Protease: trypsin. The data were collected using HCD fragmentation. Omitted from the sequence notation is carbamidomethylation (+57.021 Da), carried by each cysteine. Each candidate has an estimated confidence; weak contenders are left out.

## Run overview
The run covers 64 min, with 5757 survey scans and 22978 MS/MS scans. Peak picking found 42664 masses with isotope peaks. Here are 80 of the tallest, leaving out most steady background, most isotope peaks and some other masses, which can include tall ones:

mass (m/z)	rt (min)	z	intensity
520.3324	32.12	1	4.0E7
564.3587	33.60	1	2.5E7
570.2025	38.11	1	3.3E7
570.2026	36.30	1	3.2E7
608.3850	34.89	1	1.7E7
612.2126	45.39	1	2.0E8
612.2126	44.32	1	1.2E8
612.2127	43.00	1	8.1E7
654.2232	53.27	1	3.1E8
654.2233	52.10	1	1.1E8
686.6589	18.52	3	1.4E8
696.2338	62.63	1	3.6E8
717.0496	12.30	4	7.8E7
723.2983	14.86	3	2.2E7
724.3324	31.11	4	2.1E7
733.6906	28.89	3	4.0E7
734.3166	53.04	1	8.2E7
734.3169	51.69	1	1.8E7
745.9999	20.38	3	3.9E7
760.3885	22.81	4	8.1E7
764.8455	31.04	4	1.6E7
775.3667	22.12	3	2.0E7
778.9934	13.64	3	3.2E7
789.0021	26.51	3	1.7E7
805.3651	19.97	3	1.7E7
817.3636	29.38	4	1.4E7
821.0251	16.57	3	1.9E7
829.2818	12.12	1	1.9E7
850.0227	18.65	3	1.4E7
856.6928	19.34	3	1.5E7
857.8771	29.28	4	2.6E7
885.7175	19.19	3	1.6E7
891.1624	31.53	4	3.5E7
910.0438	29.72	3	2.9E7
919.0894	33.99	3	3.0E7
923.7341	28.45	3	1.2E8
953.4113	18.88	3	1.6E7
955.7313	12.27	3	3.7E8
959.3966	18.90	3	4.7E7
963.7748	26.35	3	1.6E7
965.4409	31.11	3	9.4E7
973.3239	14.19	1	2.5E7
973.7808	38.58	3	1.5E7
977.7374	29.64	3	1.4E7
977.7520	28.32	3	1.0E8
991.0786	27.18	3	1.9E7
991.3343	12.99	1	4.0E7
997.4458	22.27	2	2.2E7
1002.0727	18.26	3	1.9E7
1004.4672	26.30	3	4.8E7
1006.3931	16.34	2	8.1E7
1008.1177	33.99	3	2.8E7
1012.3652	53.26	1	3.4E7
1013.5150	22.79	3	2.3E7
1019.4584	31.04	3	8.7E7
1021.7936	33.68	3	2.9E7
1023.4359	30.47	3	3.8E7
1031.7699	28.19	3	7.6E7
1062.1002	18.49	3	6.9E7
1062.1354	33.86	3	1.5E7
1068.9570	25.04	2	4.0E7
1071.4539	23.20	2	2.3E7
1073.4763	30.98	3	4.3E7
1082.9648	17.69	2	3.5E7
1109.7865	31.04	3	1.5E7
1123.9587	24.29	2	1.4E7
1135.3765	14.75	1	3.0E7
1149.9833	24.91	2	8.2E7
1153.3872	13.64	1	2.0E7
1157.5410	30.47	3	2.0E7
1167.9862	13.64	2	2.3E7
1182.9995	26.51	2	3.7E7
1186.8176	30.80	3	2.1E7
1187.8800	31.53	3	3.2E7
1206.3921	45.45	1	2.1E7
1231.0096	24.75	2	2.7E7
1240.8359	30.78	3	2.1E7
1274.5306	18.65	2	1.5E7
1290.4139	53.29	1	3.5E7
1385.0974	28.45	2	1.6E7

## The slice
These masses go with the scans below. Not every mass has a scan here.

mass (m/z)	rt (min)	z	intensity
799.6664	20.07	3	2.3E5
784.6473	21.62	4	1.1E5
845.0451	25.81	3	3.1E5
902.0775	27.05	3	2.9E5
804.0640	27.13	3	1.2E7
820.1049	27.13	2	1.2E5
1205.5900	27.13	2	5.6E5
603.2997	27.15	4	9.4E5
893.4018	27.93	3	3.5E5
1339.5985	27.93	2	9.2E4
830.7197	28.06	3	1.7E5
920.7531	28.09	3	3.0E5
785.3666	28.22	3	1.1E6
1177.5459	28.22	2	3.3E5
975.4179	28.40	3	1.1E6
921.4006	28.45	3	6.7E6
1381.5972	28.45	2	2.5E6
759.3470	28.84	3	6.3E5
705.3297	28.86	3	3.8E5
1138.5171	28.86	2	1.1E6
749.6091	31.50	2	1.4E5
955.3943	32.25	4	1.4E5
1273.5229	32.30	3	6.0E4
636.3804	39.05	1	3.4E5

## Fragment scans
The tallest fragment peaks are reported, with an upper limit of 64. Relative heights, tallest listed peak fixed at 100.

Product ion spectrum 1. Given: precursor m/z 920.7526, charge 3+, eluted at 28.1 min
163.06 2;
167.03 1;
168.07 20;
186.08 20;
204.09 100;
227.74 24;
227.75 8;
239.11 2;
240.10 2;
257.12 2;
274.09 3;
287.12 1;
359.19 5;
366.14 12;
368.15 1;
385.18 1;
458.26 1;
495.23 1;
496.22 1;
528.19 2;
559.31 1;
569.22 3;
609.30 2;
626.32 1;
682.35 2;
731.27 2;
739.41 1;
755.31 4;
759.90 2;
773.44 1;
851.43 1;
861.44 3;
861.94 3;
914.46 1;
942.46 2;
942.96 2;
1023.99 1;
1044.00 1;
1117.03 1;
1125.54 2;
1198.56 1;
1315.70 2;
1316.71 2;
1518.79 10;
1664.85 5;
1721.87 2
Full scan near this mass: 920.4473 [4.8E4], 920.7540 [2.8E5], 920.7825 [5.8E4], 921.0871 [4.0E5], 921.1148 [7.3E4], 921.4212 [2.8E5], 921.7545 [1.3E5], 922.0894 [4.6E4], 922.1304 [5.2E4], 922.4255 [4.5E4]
Top candidate: VN[Glycan:HexNAc4Hex3Fuc1]ETVTITVPDK (confidence 90%)
Marked peaks:
168.07: ox HexNAc-2H2O
186.08: ox HexNAc-H2O
204.09: ox HexNAc
359.19: y(3)
366.14: ox HexHexNAc
458.26: y(4)
528.19: ox Hex2HexNAc
559.31: y(5)
626.32: b(6)-H2O
739.41: b(7)-H2O
759.90: Y1²⁺
773.44: y(7)
861.44: Y2²⁺
861.94: Y2²⁺+i
942.46: Y3²⁺
942.96: Y3²⁺+i
1315.70: Y0
1316.71: Y0+i
1518.79: Y1
1664.85: Y1+Fuc
1721.87: Y2

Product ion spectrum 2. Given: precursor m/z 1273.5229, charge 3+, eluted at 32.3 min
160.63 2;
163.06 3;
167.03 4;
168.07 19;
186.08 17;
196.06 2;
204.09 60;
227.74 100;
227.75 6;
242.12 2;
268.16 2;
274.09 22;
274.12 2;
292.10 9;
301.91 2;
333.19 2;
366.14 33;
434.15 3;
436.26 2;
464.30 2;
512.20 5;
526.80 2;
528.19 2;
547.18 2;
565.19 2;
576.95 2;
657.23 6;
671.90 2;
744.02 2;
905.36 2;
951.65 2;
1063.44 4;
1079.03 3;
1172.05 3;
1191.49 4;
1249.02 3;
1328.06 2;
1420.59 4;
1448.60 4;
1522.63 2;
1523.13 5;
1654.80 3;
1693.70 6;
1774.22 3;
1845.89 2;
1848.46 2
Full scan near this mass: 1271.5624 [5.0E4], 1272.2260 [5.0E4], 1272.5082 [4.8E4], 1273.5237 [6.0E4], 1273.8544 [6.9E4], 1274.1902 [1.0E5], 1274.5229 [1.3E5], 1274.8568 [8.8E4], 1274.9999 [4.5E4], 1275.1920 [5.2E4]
Top candidate: LCCPSGTFGPSCLPCPGGTERPCGGYGQCEGEGTR (confidence 60%)
Marked peaks:
274.12: b(2)
333.19: y(3)
434.15: b(3)
905.36: b(8)-H2O
1191.49: y(22)²⁺
1328.06: y(24)²⁺
1448.60: y(27)²⁺

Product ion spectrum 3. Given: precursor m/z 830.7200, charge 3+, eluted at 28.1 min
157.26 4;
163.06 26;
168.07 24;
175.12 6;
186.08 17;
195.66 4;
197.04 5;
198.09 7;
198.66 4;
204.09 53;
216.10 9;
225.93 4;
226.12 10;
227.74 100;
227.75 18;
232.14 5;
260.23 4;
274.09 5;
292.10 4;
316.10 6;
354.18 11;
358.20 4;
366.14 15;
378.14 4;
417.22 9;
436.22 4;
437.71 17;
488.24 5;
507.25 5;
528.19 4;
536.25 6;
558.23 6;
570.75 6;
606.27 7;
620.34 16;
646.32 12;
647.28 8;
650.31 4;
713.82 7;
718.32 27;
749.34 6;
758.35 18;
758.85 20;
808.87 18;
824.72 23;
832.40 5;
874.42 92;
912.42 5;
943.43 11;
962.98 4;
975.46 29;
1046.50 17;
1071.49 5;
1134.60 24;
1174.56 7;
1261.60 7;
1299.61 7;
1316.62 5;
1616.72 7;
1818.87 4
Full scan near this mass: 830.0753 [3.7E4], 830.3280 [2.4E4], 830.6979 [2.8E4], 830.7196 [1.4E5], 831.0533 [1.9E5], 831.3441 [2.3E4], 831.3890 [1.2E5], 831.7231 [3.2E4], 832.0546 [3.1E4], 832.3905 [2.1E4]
Top candidate: LPS[Phospho]PTAAPQQSASQATPMTQGQGR (confidence 90%)
Marked peaks:
175.12: y(1)
232.14: y(2)
354.18: int. PQQ
378.14: b(3)
417.22: y(4)
437.71: y(8)²⁺
488.24: y(9)²⁺
558.23: b(5)-H2O
620.34: b(7)-H3PO4
646.32: y(6)
647.28: b(6)
718.32: b(7)
824.72: precursor-H2O³⁺
874.42: y(8)
943.43: b(9)
975.46: y(9)
1046.50: y(10)
1071.49: b(10)
1174.56: y(11)
1261.60: y(12)
1616.72: b(16)

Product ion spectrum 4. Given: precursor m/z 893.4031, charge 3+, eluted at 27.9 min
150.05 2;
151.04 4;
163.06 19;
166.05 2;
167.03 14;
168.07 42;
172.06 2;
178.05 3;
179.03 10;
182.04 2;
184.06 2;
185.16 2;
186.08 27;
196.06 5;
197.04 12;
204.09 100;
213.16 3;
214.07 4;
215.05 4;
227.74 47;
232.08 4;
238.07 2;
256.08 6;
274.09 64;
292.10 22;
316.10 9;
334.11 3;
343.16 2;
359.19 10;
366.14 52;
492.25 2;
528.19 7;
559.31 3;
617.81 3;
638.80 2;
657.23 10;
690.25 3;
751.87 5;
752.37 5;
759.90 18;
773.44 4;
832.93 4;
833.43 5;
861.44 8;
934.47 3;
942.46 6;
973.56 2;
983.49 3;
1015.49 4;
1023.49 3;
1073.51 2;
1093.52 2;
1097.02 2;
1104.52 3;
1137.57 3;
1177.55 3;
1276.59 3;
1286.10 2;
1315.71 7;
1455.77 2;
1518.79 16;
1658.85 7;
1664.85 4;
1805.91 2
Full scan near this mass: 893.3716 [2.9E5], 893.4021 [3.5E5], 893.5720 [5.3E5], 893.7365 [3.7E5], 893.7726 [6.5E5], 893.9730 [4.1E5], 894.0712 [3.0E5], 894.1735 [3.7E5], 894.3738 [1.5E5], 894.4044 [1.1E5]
Top candidate: VNETVTITVPDK with an N-glycan of about 1362 Da, composition not settled (confidence 90%)
Marked peaks:
168.07: ox HexNAc-2H2O
186.08: ox HexNAc-H2O
204.09: ox HexNAc
343.16: b(3)
359.19: y(3)
366.14: ox HexHexNAc
528.19: ox Hex2HexNAc
559.31: y(5)
759.90: Y1²⁺
773.44: y(7)
832.93: Y1+Fuc²⁺
833.43: Y1+Fuc²⁺+i
861.44: Y2²⁺
934.47: Y2+Fuc²⁺
942.46: Y3²⁺
973.56: y(9)
1023.49: Y4²⁺
1104.52: Y5²⁺
1315.71: Y0
1518.79: Y1
1664.85: Y1+Fuc

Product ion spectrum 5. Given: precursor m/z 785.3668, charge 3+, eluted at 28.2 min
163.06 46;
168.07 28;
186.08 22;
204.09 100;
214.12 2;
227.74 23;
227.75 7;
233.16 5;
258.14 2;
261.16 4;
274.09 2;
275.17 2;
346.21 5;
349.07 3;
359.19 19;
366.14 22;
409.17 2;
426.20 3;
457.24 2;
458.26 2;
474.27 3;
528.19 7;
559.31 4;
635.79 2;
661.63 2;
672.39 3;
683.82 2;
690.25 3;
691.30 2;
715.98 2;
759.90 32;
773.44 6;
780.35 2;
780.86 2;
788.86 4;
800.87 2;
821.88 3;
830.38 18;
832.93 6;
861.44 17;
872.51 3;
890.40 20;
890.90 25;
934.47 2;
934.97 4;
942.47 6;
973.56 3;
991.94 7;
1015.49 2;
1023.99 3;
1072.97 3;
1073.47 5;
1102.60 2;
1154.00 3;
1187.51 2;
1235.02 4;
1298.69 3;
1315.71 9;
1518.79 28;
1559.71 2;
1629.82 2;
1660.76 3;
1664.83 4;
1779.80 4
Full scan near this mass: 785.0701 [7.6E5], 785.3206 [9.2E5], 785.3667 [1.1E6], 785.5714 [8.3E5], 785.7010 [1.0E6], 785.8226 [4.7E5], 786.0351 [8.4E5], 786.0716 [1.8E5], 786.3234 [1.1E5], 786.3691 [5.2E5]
Top candidate: VN[Glycan:HexNAc2Hex3Fuc1]ETVTITVPDK (confidence 90%)
Marked peaks:
168.07: ox HexNAc-2H2O
186.08: ox HexNAc-H2O
204.09: ox HexNAc
214.12: b(2)
359.19: y(3)
366.14: ox HexHexNAc
426.20: b(4)-H2O
458.26: y(4)
528.19: ox Hex2HexNAc
559.31: y(5)
672.39: y(6)
759.90: Y1²⁺
773.44: y(7)
832.93: Y1+Fuc²⁺
861.44: Y2²⁺
872.51: y(8)
934.47: Y2+Fuc²⁺
934.97: Y2+Fuc²⁺+i
942.47: Y3²⁺
973.56: y(9)
1102.60: y(10)
1315.71: Y0
1518.79: Y1

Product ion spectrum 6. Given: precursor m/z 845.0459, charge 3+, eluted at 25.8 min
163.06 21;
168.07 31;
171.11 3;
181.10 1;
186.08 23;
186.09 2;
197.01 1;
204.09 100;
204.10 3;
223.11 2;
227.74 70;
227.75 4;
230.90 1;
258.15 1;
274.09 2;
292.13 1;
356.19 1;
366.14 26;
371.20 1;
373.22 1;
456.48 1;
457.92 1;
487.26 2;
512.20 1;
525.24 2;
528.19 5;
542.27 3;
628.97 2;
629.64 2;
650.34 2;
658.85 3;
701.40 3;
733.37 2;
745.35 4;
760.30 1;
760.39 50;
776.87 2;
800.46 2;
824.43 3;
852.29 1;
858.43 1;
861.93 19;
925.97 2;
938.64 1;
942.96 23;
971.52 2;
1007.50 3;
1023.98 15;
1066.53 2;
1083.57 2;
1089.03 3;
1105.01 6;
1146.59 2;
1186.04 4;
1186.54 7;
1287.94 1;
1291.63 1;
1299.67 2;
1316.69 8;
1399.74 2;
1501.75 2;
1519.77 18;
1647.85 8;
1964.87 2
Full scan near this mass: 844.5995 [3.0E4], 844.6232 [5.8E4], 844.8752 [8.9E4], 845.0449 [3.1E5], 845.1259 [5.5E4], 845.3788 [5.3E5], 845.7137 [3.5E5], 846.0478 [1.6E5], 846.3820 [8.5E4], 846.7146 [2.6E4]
Top candidate: GISYQLIGNHSK plus an N-glycan near 1216 Da; its composition is open (confidence 90%)
Marked peaks:
168.07: ox HexNAc-2H2O
171.11: b(2)
186.08: ox HexNAc-H2O
204.09: ox HexNAc
258.15: b(3)
292.13: int. YQ
366.14: ox HexHexNAc
371.20: y(3)
525.24: y(5)-NH3
528.19: ox Hex2HexNAc
542.27: y(5)
628.97: Y3³⁺
658.85: Y0²⁺
760.39: Y1²⁺
861.93: Y2²⁺
942.96: Y3²⁺
1023.98: Y4²⁺
1066.53: b(10)-NH3
1083.57: b(10)
1105.01: Y5²⁺
1146.59: y(10)
1316.69: Y0
1519.77: Y1

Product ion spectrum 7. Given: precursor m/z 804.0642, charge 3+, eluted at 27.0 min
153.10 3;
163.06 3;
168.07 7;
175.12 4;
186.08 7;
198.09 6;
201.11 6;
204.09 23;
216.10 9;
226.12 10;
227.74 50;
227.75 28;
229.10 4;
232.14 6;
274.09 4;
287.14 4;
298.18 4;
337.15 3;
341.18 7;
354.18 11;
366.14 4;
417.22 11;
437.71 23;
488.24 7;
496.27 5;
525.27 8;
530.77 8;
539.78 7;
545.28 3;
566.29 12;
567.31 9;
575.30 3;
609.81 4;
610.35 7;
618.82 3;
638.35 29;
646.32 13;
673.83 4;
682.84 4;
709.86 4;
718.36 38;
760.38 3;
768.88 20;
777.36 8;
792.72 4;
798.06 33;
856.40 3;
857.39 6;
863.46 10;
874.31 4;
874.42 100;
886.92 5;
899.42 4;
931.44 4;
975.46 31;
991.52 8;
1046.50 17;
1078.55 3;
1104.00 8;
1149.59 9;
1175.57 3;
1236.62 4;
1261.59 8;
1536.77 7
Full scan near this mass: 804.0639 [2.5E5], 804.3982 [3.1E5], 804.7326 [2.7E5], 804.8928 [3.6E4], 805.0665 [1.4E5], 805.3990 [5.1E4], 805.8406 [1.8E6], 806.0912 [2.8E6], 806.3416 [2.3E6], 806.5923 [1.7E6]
Against scan 3, the neutral mass is about 79.97 Da lighter. Shared peaks include that scan's y(4), y(6), y(8), y(8)²⁺, y(9), y(9)²⁺, y(10) and y(12). Moved by the same mass: that scan's b(3) to 298.18, b(6) to 567.31, b(7) to 638.35, b(9) to 863.46, b(10) to 991.52.
Top candidate: LPSPTAAPQQSASQATPMTQGQGR (confidence 98%)
Marked peaks:
175.12: y(1)
198.09: int. QS-H2O
201.11: int. PM-CO
216.10: int. QS
226.12: int. PQ
229.10: int. PM
232.14: y(2)
287.14: int. QSA
298.18: b(3)
341.18: int. PTAA
354.18: int. PQQ
417.22: y(4)
437.71: y(8)²⁺
488.24: y(9)²⁺
525.27: int. PSPTAA
545.28: y(5)
566.29: int. PTAAPQ
567.31: b(6)
610.35: a(7)
638.35: b(7)
646.32: y(6)
777.36: y(7)
798.06: precursor-H2O³⁺
856.40: y(8)-H2O
857.39: y(8)-NH3
863.46: b(9)
874.42: y(8)
886.92: y(17)²⁺
975.46: y(9)
991.52: b(10)
1046.50: y(10)
1078.55: b(11)
1149.59: b(12)
1236.62: b(13)
1261.59: y(12)
1536.77: b(16)

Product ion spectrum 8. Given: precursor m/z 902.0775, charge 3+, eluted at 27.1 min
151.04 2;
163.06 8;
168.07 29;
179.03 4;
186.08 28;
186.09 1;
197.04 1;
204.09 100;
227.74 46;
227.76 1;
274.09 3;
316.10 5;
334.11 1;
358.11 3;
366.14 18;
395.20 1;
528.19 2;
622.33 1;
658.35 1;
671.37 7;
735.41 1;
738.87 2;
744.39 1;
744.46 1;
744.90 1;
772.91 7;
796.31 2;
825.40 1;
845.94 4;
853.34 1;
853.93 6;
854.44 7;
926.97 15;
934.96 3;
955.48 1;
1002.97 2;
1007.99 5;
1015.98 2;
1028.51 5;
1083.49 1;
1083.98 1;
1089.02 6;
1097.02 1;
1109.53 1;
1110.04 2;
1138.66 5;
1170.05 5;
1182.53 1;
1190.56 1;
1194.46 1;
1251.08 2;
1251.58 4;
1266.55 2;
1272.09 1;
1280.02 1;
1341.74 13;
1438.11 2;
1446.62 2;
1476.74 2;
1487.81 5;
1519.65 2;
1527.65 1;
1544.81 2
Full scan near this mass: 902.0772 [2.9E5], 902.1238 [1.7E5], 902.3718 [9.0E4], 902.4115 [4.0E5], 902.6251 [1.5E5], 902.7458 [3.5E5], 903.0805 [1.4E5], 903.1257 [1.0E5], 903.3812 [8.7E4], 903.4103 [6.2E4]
Top candidate: GVTHLN[Glycan:HexNAc3Hex5Fuc1]ISGLK (confidence 90%)
Marked peaks:
168.07: ox HexNAc-2H2O
186.08: ox HexNAc-H2O
204.09: ox HexNAc
366.14: ox HexHexNAc
395.20: b(4)
528.19: ox Hex2HexNAc
622.33: b(6)
671.37: Y1²⁺
735.41: b(7)
744.39: Y1+Fuc²⁺
744.46: y(7)
772.91: Y2²⁺
845.94: Y2+Fuc²⁺
853.93: Y3²⁺
854.44: Y3²⁺+i
934.96: Y4²⁺
1015.98: Y5²⁺
1138.66: Y0
1341.74: Y1
1487.81: Y1+Fuc
1544.81: Y2

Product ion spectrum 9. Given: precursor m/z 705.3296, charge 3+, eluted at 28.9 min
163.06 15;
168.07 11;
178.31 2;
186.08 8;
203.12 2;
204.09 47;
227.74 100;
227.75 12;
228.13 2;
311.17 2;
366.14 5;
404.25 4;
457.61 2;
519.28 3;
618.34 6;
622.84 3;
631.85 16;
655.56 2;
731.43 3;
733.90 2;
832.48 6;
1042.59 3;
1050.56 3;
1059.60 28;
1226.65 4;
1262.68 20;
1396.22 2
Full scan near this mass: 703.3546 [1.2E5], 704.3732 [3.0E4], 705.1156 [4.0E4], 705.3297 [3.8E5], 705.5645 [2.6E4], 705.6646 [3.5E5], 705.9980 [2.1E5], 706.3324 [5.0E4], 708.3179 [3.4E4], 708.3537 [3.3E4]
Top candidate: N[Glycan:HexNAc2Hex4]LTIVDSGLK (confidence 90%)
Marked peaks:
168.07: ox HexNAc-2H2O
186.08: ox HexNAc-H2O
204.09: ox HexNAc
228.13: b(2)
311.17: b(3)-H2O
366.14: ox HexHexNAc
404.25: y(4)
519.28: y(5)
618.34: y(6)
631.85: Y1²⁺
731.43: y(7)
832.48: y(8)
1059.60: Y0
1262.68: Y1

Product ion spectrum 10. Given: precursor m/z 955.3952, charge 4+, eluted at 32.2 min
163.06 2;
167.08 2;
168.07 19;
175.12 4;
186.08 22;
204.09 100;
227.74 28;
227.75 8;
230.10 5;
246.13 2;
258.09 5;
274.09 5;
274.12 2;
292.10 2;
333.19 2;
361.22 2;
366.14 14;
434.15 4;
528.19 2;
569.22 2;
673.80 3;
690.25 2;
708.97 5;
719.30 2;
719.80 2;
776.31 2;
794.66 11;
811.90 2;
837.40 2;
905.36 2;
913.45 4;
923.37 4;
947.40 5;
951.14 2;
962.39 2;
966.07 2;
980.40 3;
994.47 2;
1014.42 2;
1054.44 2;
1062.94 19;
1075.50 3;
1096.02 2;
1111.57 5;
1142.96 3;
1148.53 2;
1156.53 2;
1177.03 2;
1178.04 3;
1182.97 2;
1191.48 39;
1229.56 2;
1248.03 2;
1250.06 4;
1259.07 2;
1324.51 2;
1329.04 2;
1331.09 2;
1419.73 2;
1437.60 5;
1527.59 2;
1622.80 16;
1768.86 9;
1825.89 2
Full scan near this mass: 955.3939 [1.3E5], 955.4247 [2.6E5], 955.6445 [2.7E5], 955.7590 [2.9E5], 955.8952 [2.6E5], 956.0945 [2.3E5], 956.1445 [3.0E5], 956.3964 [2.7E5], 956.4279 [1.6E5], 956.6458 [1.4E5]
Top candidate: LCCPSGTFGPSCLPCPGGTERPCGGYGQCEGEGTR (confidence 90%)
Marked peaks:
175.12: y(1)
246.13: a(2)
274.12: b(2)
333.19: y(3)
434.15: b(3)
708.97: y(20)³⁺
776.31: b(7)
794.66: y(22)³⁺
905.36: b(8)-H2O
923.37: b(8)
951.14: precursor-NH3⁴⁺
962.39: b(9)-H2O
966.07: y(27)³⁺
980.40: b(9)
1014.42: y(19)²⁺
1054.44: y(20)-NH3²⁺
1062.94: y(20)²⁺
1142.96: y(21)²⁺
1182.97: y(22)-NH3²⁺
1191.48: y(22)²⁺
1248.03: y(23)²⁺
1324.51: b(12)
1437.60: b(13)
1527.59: y(14)

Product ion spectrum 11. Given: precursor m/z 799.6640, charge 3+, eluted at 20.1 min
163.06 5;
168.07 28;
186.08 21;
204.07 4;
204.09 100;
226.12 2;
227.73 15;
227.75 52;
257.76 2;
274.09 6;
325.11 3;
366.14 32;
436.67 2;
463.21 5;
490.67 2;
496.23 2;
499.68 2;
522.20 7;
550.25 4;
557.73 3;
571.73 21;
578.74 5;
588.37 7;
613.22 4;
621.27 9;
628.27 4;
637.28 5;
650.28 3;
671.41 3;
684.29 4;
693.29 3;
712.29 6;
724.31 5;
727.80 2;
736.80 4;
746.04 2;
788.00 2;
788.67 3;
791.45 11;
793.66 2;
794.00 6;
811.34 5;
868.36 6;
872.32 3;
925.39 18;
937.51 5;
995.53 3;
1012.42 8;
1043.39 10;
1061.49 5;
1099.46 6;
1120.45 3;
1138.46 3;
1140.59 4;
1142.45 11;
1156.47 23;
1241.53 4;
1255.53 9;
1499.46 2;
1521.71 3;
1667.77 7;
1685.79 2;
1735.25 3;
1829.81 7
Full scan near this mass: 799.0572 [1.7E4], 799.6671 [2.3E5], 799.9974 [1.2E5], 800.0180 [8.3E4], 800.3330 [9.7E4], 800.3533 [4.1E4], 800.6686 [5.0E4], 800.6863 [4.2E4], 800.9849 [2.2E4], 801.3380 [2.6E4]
Top candidate: GSDHTDVCGNVVGSSGGSSSSGGSDK (confidence 99%)
Marked peaks:
436.67: b(8)²⁺
463.21: y(5)
522.20: b(10)²⁺
550.25: y(6)
571.73: b(11)²⁺
578.74: y(14)²⁺
613.22: b(6)
621.27: b(12)²⁺
628.27: y(15)²⁺
637.28: y(7)
684.29: b(14)-H2O²⁺
693.29: b(14)²⁺
712.29: b(7)
724.31: y(8)
727.80: b(15)-H2O²⁺
736.80: b(15)²⁺
793.66: precursor-H2O³⁺
794.00: precursor-NH3³⁺
811.34: y(9)
868.36: y(10)
872.32: b(8)
925.39: y(11)
1012.42: y(12)
1043.39: b(10)
1099.46: y(13)
1138.46: y(14)-H2O
1142.45: b(11)
1156.47: y(14)
1241.53: b(12)
1255.53: y(15)

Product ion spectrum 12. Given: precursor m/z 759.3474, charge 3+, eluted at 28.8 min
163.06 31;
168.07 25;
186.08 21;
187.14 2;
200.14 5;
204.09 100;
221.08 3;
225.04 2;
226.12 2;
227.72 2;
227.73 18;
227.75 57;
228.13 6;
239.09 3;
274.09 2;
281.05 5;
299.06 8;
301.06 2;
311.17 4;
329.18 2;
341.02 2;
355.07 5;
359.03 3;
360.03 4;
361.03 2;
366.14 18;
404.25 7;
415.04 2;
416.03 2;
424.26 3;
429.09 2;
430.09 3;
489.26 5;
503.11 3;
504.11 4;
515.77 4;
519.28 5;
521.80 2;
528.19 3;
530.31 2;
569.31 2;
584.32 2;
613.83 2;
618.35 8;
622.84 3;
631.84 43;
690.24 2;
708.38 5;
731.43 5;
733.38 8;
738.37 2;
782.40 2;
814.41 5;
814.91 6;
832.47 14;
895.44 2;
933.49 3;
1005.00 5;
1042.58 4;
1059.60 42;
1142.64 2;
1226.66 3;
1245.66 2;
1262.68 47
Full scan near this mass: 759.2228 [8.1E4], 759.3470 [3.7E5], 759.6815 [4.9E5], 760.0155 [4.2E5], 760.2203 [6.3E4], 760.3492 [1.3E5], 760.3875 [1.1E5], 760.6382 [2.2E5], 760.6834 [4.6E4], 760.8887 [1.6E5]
Top candidate: N[Glycan:HexNAc2Hex5]LTIVDSGLK (confidence 90%)
Marked peaks:
168.07: ox HexNAc-2H2O
186.08: ox HexNAc-H2O
200.14: a(2)
204.09: ox HexNAc
228.13: b(2)
311.17: b(3)-H2O
329.18: b(3)
366.14: ox HexHexNAc
404.25: y(4)
424.26: b(4)-H2O
489.26: Y2³⁺
519.28: y(5)
528.19: ox Hex2HexNAc
530.31: Y0²⁺
618.35: y(6)
631.84: Y1²⁺
731.43: y(7)
733.38: Y2²⁺
782.40: b(8)-H2O
814.41: Y3²⁺
814.91: Y3²⁺+i
832.47: y(8)
895.44: Y4²⁺
1059.60: Y0
1262.68: Y1

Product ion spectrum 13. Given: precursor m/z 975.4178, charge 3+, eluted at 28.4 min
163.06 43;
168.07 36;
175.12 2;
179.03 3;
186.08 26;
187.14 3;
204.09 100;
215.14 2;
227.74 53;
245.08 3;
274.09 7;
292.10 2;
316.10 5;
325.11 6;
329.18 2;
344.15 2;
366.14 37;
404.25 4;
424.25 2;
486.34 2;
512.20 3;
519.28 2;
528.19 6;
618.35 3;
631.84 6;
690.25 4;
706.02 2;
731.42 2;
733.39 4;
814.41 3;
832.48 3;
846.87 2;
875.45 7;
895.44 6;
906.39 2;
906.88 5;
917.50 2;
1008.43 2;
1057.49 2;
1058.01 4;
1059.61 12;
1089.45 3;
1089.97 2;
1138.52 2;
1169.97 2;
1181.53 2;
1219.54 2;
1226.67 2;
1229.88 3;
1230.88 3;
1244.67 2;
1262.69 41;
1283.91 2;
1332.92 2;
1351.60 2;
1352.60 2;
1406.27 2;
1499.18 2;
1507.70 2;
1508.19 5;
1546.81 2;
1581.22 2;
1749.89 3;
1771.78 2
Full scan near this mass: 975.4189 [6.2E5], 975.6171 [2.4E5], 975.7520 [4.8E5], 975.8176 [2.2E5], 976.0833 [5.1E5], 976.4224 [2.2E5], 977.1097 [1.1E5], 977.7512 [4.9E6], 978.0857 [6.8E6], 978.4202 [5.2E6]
Top candidate: NLTIVDSGLK with an N-glycan of about 1865 Da, composition not settled (confidence 90%)
Marked peaks:
168.07: ox HexNAc-2H2O
186.08: ox HexNAc-H2O
187.14: int. LT-CO
204.09: ox HexNAc
215.14: int. LT
329.18: b(3)
366.14: ox HexHexNAc
404.25: y(4)
424.25: b(4)-H2O
519.28: y(5)
528.19: ox Hex2HexNAc
618.35: y(6)
631.84: Y1²⁺
731.42: y(7)
733.39: Y2²⁺
814.41: Y3²⁺
832.48: y(8)
895.44: Y4²⁺
1059.61: Y0
1262.69: Y1

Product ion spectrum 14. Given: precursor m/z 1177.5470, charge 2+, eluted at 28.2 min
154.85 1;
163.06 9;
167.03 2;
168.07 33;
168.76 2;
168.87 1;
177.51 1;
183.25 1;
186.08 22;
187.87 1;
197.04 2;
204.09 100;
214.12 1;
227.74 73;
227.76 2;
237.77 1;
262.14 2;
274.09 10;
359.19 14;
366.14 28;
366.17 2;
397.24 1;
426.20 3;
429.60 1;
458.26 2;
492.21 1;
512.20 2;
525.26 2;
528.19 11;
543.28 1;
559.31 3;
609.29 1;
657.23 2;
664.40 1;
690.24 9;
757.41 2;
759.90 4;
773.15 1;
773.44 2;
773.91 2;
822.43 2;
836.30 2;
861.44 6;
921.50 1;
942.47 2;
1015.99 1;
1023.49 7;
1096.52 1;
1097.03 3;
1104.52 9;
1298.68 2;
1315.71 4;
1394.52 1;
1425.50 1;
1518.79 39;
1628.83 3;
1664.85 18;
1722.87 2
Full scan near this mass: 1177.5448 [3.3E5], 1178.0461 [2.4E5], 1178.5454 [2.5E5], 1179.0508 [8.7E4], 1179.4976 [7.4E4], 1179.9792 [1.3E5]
Top candidate: VN[Glycan:HexNAc2Hex3Fuc1]ETVTITVPDK (confidence 90%)
Marked peaks:
168.07: ox HexNAc-2H2O
186.08: ox HexNAc-H2O
204.09: ox HexNAc
214.12: b(2)
262.14: y(2)
359.19: y(3)
366.14: ox HexHexNAc
426.20: b(4)-H2O
458.26: y(4)
512.20: ox HexHexNAcFuc
525.26: b(5)-H2O
528.19: ox Hex2HexNAc
543.28: b(5)
559.31: y(5)
757.41: b(7)
759.90: Y1²⁺
773.44: y(7)
861.44: Y2²⁺
942.47: Y3²⁺
1023.49: Y4²⁺
1104.52: Y5²⁺
1315.71: Y0
1518.79: Y1
1664.85: Y1+Fuc

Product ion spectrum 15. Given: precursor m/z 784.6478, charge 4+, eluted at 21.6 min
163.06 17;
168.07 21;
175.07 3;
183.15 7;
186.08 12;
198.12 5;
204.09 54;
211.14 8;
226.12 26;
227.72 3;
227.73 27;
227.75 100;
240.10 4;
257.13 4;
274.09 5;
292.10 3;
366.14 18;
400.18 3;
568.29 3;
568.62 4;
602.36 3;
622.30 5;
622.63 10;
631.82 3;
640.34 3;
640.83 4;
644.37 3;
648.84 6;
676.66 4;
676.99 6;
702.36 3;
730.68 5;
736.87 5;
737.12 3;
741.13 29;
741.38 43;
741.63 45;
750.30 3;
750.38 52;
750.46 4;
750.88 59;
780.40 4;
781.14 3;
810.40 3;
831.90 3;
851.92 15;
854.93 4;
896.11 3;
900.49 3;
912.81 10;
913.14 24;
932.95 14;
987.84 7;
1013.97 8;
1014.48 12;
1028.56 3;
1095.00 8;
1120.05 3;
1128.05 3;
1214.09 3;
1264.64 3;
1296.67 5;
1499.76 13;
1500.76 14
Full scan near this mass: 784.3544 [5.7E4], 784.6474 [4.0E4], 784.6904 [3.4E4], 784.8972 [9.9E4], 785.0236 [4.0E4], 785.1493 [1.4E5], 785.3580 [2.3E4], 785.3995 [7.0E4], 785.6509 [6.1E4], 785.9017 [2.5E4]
Top candidate: SSPQPLVATPSQHHQQQQQQQQQQQIK (confidence 90%)
Marked peaks:
175.07: b(2)
400.18: b(4)
644.37: y(5)
741.13: y(25)⁴⁺
741.38: y(25)⁴⁺+i
741.63: y(25)⁴⁺+2i
780.40: precursor-NH3⁴⁺
900.49: y(7)
912.81: y(23)³⁺
913.14: y(23)³⁺+i
987.84: y(25)³⁺
1028.56: y(8)
1128.05: y(18)²⁺
1214.09: y(20)²⁺

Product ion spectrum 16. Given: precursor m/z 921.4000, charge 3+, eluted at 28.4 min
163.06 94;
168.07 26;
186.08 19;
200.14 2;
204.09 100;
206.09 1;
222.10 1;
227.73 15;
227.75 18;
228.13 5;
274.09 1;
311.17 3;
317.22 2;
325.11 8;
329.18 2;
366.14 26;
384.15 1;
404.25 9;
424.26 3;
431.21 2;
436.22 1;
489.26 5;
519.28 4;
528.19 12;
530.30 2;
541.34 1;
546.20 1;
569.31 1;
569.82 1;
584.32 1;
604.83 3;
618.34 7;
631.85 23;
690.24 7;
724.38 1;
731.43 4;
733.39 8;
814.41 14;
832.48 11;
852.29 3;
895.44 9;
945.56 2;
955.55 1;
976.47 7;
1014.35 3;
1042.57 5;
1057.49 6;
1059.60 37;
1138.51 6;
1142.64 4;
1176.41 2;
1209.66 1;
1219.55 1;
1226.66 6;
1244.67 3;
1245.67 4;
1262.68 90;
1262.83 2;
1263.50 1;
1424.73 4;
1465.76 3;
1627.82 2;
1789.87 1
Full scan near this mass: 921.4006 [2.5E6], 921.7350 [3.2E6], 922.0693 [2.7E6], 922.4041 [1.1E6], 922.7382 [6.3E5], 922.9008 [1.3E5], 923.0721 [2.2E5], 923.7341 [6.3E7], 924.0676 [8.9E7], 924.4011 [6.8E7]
Top candidate: N[Glycan:HexNAc2Hex8]LTIVDSGLK (confidence 90%)
Marked peaks:
168.07: ox HexNAc-2H2O
186.08: ox HexNAc-H2O
200.14: a(2)
204.09: ox HexNAc
228.13: b(2)
311.17: b(3)-H2O
317.22: y(3)
329.18: b(3)
366.14: ox HexHexNAc
404.25: y(4)
424.26: b(4)-H2O
489.26: Y2³⁺
519.28: y(5)
528.19: ox Hex2HexNAc
530.30: Y0²⁺
541.34: b(5)
618.34: y(6)
631.85: Y1²⁺
731.43: y(7)
733.39: Y2²⁺
814.41: Y3²⁺
832.48: y(8)
895.44: Y4²⁺
945.56: y(9)
976.47: Y5²⁺
1059.60: Y0
1262.68: Y1
1465.76: Y2
1627.82: Y3
1789.87: Y4

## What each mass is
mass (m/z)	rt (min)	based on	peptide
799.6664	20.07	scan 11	GSDHTDVCGNVVGSSGGSSSSGGSDK
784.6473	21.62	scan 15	SSPQPLVATPSQHHQQQQQQQQQQQIK
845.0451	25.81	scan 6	GISYQLIGNHSK with an N-glycan of about 1216 Da, composition not settled
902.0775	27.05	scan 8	GVTHLN[Glycan:HexNAc3Hex5Fuc1]ISGLK
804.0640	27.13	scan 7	LPSPTAAPQQSASQATPMTQGQGR
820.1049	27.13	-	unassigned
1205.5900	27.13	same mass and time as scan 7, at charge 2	LPSPTAAPQQSASQATPMTQGQGR
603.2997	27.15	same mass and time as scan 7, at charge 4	LPSPTAAPQQSASQATPMTQGQGR
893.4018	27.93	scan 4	VNETVTITVPDK plus an N-glycan near 1362 Da; its composition is open
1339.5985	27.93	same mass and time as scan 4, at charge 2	VNETVTITVPDK, glycosylated (about 1362 Da of glycan, composition uncertain)
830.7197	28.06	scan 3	LPS[Phospho]PTAAPQQSASQATPMTQGQGR
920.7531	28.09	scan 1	VN[Glycan:HexNAc4Hex3Fuc1]ETVTITVPDK
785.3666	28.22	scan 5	VN[Glycan:HexNAc2Hex3Fuc1]ETVTITVPDK
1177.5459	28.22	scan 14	VN[Glycan:HexNAc2Hex3Fuc1]ETVTITVPDK
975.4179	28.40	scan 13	NLTIVDSGLK plus an N-glycan near 1865 Da; its composition is open
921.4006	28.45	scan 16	N[Glycan:HexNAc2Hex8]LTIVDSGLK
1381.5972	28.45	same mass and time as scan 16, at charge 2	N[Glycan:HexNAc2Hex8]LTIVDSGLK
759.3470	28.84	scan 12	N[Glycan:HexNAc2Hex5]LTIVDSGLK
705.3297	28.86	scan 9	N[Glycan:HexNAc2Hex4]LTIVDSGLK
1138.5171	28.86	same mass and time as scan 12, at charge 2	N[Glycan:HexNAc2Hex5]LTIVDSGLK
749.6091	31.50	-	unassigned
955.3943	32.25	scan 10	LCCPSGTFGPSCLPCPGGTERPCGGYGQCEGEGTR
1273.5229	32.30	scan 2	LCCPSGTFGPSCLPCPGGTERPCGGYGQCEGEGTR (uncertain)
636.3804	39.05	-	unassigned